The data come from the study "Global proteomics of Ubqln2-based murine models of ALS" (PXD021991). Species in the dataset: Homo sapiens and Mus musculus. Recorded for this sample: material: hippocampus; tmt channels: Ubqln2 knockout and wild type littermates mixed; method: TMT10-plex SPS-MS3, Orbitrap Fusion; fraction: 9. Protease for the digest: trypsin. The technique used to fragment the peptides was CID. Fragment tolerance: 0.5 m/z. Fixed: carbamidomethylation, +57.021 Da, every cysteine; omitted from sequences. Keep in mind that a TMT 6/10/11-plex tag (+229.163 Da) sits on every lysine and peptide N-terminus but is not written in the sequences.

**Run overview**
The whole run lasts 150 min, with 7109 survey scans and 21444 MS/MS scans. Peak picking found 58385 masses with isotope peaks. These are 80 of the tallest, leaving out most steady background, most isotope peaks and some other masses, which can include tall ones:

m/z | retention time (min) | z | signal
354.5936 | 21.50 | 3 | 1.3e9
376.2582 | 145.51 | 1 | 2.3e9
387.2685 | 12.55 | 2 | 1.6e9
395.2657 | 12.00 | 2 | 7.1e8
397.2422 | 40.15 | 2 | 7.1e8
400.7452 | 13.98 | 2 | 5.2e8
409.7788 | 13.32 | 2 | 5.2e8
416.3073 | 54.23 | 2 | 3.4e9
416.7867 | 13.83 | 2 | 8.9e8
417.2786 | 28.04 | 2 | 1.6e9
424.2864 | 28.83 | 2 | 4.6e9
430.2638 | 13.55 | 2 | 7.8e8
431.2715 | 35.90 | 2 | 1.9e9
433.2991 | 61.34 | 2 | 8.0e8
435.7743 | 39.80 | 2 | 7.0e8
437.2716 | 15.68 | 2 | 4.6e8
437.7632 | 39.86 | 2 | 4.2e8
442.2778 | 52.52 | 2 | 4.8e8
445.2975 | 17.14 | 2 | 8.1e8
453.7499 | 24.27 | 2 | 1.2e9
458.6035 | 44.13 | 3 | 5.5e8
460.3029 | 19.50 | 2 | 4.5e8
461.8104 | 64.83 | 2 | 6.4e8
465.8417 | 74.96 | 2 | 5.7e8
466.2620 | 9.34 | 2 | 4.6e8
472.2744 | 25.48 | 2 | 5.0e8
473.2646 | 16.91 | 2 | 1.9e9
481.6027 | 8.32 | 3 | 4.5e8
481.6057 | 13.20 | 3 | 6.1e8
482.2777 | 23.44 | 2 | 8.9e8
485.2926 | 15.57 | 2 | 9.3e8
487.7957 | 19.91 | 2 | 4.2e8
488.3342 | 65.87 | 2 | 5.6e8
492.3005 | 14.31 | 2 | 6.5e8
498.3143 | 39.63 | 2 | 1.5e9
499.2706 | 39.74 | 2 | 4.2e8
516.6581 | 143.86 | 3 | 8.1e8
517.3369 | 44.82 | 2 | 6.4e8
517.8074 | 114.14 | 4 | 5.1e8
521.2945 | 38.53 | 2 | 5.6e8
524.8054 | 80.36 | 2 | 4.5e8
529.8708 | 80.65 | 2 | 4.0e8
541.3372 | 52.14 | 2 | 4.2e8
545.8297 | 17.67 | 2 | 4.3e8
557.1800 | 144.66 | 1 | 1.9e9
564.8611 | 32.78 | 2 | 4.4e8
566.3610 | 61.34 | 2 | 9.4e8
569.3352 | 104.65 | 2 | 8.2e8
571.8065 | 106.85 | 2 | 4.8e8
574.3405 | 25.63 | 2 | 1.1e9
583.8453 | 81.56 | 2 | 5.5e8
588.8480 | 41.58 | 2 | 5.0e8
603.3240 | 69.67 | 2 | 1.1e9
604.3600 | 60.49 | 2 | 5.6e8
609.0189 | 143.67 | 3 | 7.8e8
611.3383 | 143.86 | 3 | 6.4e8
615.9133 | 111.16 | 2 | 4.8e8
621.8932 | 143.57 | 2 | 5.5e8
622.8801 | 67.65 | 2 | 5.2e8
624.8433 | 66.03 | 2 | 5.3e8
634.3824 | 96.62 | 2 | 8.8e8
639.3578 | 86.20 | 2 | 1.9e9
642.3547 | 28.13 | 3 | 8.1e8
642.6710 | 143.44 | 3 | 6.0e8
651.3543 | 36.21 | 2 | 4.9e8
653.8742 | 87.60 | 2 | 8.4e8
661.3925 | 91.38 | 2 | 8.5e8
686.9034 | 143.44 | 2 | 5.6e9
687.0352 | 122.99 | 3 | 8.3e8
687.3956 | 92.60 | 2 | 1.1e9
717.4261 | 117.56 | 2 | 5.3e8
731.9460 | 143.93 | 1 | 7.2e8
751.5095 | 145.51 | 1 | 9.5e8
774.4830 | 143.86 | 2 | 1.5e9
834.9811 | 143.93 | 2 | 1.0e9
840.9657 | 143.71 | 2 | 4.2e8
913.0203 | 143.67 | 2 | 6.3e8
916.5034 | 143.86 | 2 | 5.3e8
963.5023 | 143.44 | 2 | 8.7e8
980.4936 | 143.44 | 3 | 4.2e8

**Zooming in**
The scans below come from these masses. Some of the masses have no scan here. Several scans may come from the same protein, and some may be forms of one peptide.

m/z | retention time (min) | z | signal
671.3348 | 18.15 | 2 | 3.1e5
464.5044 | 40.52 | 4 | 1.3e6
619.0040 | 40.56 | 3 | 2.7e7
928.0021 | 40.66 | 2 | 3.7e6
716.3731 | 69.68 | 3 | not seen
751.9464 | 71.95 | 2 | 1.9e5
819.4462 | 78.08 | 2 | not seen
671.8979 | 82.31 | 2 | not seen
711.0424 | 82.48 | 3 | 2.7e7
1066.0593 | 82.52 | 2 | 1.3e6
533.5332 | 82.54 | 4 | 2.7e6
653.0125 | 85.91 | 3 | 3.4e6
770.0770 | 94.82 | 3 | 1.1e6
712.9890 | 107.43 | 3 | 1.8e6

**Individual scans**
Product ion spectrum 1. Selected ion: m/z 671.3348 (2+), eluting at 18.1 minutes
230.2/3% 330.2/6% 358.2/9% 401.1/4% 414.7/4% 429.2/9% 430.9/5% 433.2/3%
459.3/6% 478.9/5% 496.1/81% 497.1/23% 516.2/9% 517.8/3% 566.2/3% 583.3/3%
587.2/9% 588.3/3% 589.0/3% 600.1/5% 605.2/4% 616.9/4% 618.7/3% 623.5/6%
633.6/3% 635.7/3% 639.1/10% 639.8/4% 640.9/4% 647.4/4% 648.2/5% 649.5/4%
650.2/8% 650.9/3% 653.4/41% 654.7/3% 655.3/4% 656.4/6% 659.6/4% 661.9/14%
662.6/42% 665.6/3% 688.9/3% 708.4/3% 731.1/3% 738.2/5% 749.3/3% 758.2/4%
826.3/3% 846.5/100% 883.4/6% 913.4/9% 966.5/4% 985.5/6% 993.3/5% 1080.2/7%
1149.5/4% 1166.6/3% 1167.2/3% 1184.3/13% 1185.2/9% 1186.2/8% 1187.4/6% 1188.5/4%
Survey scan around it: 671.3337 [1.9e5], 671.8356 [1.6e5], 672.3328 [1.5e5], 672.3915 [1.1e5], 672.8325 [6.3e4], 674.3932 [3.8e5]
Proposed peptide: GAASASGDFSSR
Confidence: confident, 99%
Other candidates: none found
Protein: Fas-binding factor 1 (Fbf1, A2A870)
Identified fragments: 330.2 is a2+, 358.2 is b2+, 401.1 is a3+, 429.2 is b3+, 496.1 is y4+, 497.1 is y4+ isotope, 516.2 is b4+, 587.2 is b5+, 588.3 is b5+ isotope, 650.2 is y6-H2O+, 662.6 is p-H2O++, 738.2 is y7-NH3+, 826.3 is y8+, 846.5 is b8+, 913.4 is y9+, 1149.5 is b11-H2O+

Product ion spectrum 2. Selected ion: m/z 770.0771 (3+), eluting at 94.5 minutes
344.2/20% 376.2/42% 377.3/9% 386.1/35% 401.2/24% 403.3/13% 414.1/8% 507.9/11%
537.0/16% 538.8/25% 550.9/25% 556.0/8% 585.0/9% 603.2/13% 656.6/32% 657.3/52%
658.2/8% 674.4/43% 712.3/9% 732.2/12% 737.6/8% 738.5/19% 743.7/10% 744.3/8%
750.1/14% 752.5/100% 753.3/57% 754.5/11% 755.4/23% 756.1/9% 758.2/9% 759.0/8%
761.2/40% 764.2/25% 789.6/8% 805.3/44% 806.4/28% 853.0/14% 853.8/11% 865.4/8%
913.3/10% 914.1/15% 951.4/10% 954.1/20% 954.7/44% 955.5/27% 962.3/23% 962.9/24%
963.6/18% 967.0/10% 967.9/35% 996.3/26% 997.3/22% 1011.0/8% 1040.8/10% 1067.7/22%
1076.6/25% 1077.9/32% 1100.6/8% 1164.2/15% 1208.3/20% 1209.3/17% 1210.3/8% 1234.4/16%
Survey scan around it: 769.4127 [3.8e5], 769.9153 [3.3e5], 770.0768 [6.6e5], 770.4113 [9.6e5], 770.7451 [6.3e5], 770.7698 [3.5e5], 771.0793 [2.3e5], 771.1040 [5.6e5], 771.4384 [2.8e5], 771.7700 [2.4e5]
Proposed peptide: RPPPQPPTPDYTESDILR
Confidence: confident, 99%
Other candidates: none found
Protein: SH2 domain-containing adapter protein D (Shd, O88834)
Identified fragments: 386.1 is b1+, 401.2 is y3+, 403.3 is b5++, 550.9 is b8++, 556.0 is y9++, 603.2 is y5+, 657.3 is b10++, 732.2 is y6+, 738.5 is b11++, 752.5 is y13++, 764.2 is p-H2O+++, 805.3 is b5+, 806.4 is b5+ isotope, 865.4 is y15++, 913.3 is y16++, 954.7 is b15++, 962.3 is y17++, 996.3 is y8+, 1011.0 is b16++, 1067.7 is b17++, 1100.6 is b8+, 1208.3 is y10+, 1209.3 is y10+ isotope

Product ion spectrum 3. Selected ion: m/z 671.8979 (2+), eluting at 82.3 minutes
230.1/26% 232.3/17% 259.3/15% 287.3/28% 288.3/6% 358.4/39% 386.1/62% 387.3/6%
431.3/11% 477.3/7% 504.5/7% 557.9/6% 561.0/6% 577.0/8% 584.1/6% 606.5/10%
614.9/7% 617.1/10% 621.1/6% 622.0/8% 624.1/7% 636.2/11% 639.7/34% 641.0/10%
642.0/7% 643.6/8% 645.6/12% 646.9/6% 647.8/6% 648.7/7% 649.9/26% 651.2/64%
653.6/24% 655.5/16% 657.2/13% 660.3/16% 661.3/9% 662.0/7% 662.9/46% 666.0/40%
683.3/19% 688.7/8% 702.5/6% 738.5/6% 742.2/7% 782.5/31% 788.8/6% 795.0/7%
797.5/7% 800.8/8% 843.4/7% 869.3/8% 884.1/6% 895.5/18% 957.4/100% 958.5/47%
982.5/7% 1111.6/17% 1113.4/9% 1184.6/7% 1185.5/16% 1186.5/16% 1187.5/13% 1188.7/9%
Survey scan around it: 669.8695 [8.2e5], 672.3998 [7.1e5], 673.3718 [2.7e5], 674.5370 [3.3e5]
Proposed peptide: GVPTVVISQ[Deamidated]GR
Confidence: confident, 99%
Other candidates: none found
Protein: Dihydropyrimidinase-related protein 4 (Dpysl4, O35098)
Identified fragments: 232.3 is y2+, 259.3 is a1+, 287.3 is b1+, 358.4 is a2+, 386.1 is b2+, 660.3 is y6+, 661.3 is y6+ isotope, 662.9 is p-H2O++, 683.3 is b5+, 742.2 is y7-NH3+, 782.5 is b6+, 843.4 is y8-NH3+, 895.5 is b7+, 957.4 is y9+, 958.5 is y9+ isotope, 982.5 is b8+, 1111.6 is b9+

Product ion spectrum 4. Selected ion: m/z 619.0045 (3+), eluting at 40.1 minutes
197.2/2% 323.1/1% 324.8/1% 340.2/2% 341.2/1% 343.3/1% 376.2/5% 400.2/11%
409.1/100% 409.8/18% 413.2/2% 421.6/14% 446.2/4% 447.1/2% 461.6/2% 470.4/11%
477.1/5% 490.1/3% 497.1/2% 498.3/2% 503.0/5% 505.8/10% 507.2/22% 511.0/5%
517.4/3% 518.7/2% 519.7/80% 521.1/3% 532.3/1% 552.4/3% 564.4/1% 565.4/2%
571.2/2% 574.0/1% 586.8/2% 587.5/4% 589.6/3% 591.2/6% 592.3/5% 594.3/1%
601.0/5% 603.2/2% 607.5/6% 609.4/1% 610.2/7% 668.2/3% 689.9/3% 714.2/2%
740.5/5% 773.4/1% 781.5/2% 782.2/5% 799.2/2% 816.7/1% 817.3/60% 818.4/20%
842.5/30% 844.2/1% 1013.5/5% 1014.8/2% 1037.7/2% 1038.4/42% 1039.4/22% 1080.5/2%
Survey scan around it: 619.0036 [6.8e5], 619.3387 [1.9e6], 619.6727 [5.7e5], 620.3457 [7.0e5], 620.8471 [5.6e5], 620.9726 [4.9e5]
Proposed peptide: TGDPNQPVPQDTK
Confidence: confident, 99%
Other candidates: none found
Protein: Neuroligin-2 (Nlgn2, Q69ZK9) (or a close relative)
Identified fragments: 376.2 is y1+, 400.2 is y5-H2O++, 409.1 is y5++, 421.6 is b6++, 470.4 is b7++, 477.1 is y2+, 503.0 is b3+, 507.2 is y7++, 519.7 is b8++, 689.9 is b11++, 740.5 is b12++, 817.3 is y5+, 818.4 is y5+ isotope, 842.5 is b6+, 1013.5 is y7+, 1038.4 is b8+, 1039.4 is b8+ isotope

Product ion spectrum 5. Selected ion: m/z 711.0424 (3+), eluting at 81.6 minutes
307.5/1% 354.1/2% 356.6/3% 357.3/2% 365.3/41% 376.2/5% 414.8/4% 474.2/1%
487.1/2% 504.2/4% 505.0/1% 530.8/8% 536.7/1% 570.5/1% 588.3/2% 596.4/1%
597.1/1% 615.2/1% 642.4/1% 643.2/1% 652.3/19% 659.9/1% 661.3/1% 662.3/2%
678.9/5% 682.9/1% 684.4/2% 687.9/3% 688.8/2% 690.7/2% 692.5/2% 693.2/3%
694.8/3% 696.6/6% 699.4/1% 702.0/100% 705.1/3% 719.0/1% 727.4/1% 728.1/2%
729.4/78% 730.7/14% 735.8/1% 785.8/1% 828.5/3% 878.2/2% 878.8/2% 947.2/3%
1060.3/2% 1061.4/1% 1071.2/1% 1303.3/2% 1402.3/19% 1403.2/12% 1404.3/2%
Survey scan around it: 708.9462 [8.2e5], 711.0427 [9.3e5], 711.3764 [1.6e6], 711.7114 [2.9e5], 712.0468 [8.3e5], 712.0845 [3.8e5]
Proposed peptide: SSEEGPMLDQVPQQK
Confidence: confident, 99%
Other candidates: none found
Protein: Isoform 4 of Microtubule-associated protein 4 (Map4, P27546-4) (or a close relative)
Identified fragments: 365.3 is y4++, 414.8 is y5++, 504.2 is y2+, 530.8 is b8++, 652.3 is b10++, 702.0 is b11++, 705.1 is p-H2O+++, 729.4 is y4+, 828.5 is y5+, 947.2 is b7+, 1303.3 is b10+, 1402.3 is b11+, 1403.2 is b11+ isotope

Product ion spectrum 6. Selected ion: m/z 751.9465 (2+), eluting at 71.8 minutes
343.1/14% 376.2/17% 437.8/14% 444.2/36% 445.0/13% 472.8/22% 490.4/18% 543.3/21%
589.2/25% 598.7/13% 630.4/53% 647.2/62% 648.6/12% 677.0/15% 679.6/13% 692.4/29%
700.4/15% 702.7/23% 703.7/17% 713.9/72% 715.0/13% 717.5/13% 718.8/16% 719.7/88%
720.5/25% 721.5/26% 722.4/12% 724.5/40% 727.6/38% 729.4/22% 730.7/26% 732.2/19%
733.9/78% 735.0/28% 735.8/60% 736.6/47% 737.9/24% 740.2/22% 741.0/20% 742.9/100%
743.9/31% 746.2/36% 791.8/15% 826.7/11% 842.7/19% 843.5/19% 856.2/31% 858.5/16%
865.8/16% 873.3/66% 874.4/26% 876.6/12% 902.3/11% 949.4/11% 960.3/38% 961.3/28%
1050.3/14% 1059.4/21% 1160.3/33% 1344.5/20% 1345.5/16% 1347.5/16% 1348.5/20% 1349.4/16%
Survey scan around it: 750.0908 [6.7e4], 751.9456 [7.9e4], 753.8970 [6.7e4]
Proposed peptide: LTVSPEPSSK
Confidence: confident, 99%
Other candidates: none found
Protein: Protein naked cuticle homolog 2 (Nkd2, Q8VE28)
Identified fragments: 343.1 is b1+, 376.2 is y1+, 444.2 is b2+, 543.3 is b3+, 630.4 is b4+, 647.2 is y4+, 742.9 is p-H2O++, 856.2 is b6+, 873.3 is y6+, 874.4 is y6+ isotope, 960.3 is y7+, 961.3 is y7+ isotope, 1059.4 is y8+, 1160.3 is y9+

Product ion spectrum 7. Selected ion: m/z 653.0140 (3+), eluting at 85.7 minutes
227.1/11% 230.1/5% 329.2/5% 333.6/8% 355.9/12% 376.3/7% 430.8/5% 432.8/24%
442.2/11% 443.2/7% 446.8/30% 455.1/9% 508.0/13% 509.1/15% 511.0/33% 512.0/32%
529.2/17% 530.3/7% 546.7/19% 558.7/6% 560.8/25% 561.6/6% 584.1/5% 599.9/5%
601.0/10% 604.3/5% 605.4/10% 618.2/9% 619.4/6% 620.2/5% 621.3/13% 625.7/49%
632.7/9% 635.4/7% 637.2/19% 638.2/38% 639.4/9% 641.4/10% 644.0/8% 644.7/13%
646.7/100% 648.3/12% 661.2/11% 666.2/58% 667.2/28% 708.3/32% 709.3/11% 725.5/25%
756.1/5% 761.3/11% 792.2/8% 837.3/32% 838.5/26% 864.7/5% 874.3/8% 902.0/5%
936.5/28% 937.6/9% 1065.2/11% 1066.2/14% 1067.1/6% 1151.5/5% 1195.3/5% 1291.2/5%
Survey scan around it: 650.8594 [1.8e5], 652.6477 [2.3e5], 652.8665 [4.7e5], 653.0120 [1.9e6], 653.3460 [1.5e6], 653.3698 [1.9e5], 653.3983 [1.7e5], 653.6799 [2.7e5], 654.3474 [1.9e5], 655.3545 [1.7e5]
Proposed peptide: VLSHPEEVEAEAVYR
Confidence: confident, 99%
Other candidates: none found
Protein: Dihydropyrimidinase-related protein 4 (Dpysl4, O35098)
Identified fragments: 329.2 is b1+, 333.6 is b4++, 442.2 is b2+, 446.8 is b6++, 508.0 is y4+, 511.0 is b7++, 529.2 is b3+, 530.3 is b3+ isotope, 560.8 is b8++, 625.7 is b9++, 637.2 is y5+, 646.7 is y11++, 648.3 is b4-H2O+, 661.2 is b10++, 666.2 is b4+, 667.2 is b4+ isotope, 708.3 is y6+, 709.3 is y6+ isotope, 725.5 is b11++, 761.3 is b12++, 837.3 is y7+, 874.3 is b6-H2O+, 936.5 is y8+, 937.6 is y8+ isotope, 1065.2 is y9+

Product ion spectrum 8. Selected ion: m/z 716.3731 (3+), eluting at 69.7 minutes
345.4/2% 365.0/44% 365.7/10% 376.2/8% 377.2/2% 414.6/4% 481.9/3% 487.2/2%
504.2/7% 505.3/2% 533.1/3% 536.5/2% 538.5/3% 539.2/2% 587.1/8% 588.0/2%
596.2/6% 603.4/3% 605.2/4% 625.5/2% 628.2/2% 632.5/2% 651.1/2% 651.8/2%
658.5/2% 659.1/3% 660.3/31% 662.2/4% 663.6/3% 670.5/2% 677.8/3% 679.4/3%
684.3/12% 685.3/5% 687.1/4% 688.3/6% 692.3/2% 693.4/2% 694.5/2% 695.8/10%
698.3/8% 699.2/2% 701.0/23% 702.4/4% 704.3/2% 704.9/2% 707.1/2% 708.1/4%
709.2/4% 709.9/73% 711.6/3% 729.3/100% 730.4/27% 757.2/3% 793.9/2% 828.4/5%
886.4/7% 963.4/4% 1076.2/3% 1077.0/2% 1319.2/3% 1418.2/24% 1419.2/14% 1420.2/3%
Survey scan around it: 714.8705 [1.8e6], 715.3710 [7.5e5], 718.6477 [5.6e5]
Compared with scan 5, the neutral mass is about 15.99 Da heavier. Recurring here: that scan's y2+, y4+, y4++, y5+ and y5++. Moved by the same mass, divided by the ion's charge: scan 5's b7+ to 963.4, b10++ to 660.3, b11++ to 709.9.
Proposed peptide: SSEEGPM[Oxidation]LDQVPQQK
Confidence: confident, 99%
Other candidates: none found
Protein: Isoform 4 of Microtubule-associated protein 4 (Map4, P27546-4) (or a close relative)
Identified fragments: 365.0 is y4++, 414.6 is y5++, 504.2 is y2+, 505.3 is y2+ isotope, 533.1 is b3+, 587.1 is b9-H2O++, 596.2 is b9++, 660.3 is b10++, 662.2 is b4+, 701.0 is b11-H2O++, 709.9 is b11++, 729.3 is y4+, 730.4 is y4+ isotope, 828.4 is y5+, 886.4 is b14++, 963.4 is b7+, 1076.2 is b8+

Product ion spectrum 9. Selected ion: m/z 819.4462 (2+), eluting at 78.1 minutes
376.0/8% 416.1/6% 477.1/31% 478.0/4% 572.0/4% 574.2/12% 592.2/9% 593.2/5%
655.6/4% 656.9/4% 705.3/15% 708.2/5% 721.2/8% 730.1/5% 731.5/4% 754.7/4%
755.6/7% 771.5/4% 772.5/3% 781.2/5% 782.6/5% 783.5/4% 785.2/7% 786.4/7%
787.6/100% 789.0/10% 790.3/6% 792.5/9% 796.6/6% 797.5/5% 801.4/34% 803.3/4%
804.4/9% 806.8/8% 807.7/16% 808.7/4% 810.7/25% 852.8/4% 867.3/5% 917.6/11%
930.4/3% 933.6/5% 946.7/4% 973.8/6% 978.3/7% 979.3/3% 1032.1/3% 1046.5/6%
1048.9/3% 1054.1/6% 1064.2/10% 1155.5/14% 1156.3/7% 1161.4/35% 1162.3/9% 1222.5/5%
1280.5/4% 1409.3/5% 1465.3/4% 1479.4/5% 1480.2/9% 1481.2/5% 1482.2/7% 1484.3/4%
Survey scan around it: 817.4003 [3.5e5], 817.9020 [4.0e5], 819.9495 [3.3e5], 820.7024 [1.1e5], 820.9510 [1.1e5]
Proposed peptide: GESAMLVEN[Deamidated]TK
Confidence: confident, 99%
Other candidates: none found
Protein: Reticulon-4 (Rtn4, Q99P72)
Identified fragments: 376.0 is y1+, 416.1 is b2+, 477.1 is y2+, 478.0 is y2+ isotope, 574.2 is b4+, 592.2 is y3+, 705.3 is b5+, 721.2 is y4+, 790.3 is a6+, 803.3 is y5-NH3+, 917.6 is b7+, 1064.2 is y7+, 1161.4 is b9+, 1162.3 is b9+ isotope, 1222.5 is y9+

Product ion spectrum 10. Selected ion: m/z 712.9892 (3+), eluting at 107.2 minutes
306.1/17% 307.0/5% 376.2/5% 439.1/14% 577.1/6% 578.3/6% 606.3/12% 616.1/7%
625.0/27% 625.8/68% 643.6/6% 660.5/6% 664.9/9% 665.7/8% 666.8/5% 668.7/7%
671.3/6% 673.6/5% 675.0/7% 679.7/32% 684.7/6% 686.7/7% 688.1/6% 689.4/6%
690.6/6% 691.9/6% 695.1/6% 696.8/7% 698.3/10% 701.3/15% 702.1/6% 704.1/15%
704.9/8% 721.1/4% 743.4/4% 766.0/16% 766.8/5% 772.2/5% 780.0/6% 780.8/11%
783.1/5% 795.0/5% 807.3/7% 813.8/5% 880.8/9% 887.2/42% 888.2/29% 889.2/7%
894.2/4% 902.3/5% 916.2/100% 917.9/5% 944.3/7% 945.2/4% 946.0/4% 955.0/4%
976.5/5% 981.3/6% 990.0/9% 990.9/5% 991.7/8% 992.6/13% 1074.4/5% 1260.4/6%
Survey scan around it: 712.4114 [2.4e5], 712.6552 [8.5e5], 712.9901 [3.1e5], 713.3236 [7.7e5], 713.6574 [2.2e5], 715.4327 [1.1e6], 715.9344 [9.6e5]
Proposed peptide: FMYTDWADRDNGEMR isolated at M+1
Confidence: confident, 99%
Other candidates: none found
Protein: Neuroligin-2 (Nlgn2, Q69ZK9)
Identified fragments: 306.1 is y2+, 439.1 is y7++, 606.3 is y5+, 625.0 is y10++, 671.3 is b3+, 766.0 is b10++, 880.8 is y14++, 887.2 is b5+, 888.2 is b5+ isotope, 916.2 is b13++, 992.6 is y8+

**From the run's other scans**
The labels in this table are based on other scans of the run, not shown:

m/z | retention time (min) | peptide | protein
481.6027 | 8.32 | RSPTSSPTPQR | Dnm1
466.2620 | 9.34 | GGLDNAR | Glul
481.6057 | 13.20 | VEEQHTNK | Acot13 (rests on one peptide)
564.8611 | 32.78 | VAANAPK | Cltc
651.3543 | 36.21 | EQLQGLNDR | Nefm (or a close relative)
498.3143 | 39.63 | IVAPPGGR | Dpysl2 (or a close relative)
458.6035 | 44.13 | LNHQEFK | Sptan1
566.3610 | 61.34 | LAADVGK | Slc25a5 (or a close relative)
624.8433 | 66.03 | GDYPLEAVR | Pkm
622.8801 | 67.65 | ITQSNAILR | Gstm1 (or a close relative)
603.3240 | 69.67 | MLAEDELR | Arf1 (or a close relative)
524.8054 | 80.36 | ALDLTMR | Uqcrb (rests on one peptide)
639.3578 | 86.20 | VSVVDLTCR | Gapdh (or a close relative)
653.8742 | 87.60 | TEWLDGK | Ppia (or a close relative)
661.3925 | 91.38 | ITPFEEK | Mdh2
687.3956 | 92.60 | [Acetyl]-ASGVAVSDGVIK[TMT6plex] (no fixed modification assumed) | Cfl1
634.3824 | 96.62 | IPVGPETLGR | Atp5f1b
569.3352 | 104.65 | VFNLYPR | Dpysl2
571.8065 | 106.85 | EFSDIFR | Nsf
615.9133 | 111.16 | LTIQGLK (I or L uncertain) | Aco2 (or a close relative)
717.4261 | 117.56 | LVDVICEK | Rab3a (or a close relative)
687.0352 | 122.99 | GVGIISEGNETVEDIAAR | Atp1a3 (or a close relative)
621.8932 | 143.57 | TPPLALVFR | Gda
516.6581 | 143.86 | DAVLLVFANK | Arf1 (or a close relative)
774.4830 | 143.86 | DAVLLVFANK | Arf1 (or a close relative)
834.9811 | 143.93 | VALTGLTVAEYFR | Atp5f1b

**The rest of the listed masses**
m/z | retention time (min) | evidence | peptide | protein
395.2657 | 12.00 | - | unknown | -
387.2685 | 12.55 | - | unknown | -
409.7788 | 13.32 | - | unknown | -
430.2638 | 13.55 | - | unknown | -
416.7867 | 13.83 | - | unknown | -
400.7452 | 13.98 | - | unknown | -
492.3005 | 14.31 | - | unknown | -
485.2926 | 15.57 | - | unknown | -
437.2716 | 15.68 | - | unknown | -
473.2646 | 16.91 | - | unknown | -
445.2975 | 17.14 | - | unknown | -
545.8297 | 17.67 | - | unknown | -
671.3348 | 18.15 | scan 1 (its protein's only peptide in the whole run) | GAASASGDFSSR | Fbf1 (rests on one peptide)
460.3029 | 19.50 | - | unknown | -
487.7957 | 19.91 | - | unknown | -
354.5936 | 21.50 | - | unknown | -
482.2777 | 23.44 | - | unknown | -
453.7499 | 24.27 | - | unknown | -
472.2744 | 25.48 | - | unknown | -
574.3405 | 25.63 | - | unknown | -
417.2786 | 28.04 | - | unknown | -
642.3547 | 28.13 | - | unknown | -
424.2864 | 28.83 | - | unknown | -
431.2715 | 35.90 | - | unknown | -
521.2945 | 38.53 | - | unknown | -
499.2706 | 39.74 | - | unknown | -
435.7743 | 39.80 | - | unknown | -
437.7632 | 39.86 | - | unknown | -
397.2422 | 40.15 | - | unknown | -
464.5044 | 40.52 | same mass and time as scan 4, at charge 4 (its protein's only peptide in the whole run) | TGDPNQPVPQDTK | Nlgn2 (or a close relative) (rests on one peptide)
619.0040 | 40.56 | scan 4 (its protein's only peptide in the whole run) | TGDPNQPVPQDTK | Nlgn2 (or a close relative) (rests on one peptide)
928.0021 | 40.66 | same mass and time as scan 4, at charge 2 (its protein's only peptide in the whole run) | TGDPNQPVPQDTK | Nlgn2 (or a close relative) (rests on one peptide)
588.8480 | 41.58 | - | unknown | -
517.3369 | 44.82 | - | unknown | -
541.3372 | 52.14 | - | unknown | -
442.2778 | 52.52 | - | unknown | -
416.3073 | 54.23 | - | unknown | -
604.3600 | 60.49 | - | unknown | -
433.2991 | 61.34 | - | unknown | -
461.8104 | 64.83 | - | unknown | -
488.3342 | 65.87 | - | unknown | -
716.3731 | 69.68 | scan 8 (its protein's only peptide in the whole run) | SSEEGPM[Oxidation]LDQVPQQK | Map4 (or a close relative) (rests on one peptide)
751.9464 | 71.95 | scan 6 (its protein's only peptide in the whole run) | LTVSPEPSSK | Nkd2 (rests on one peptide)
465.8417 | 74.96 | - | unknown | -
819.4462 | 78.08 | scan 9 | GESAMLVEN[Deamidated]TK | Rtn4
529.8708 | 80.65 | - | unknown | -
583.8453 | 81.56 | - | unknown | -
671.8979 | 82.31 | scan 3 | GVPTVVISQ[Deamidated]GR | Dpysl4
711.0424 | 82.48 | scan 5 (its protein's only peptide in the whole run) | SSEEGPMLDQVPQQK | Map4 (or a close relative) (rests on one peptide)
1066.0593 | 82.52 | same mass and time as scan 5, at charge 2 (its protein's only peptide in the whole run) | SSEEGPMLDQVPQQK | Map4 (or a close relative) (rests on one peptide)
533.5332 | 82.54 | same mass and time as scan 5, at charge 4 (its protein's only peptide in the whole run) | SSEEGPMLDQVPQQK | Map4 (or a close relative) (rests on one peptide)
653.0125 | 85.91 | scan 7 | VLSHPEEVEAEAVYR | Dpysl4
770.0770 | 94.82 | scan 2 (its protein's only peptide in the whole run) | RPPPQPPTPDYTESDILR | Shd (rests on one peptide)
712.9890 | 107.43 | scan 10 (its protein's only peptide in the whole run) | FMYTDWADRDNGEMR isolated at M+1 | Nlgn2 (rests on one peptide)
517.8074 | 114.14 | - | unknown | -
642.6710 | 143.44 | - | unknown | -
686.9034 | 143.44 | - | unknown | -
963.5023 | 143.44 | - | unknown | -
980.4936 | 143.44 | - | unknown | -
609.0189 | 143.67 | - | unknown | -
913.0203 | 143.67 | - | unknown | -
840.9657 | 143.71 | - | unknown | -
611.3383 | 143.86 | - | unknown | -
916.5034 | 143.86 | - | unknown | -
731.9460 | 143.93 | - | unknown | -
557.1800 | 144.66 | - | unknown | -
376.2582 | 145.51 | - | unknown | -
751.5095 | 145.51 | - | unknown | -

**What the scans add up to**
- Scans 3 and 7: 2 peptides of Dihydropyrimidinase-related protein 4 (Dpysl4, O35098). These scans cover residues 224-238 and 441-451 of its 572 residues.
- Scans 4 and 10: 2 peptides of Neuroligin-2 (Nlgn2, Q69ZK9). These scans cover residues 433-447 and 544-556 of its 836 residues. 1 of the peptides could also come from a close relative.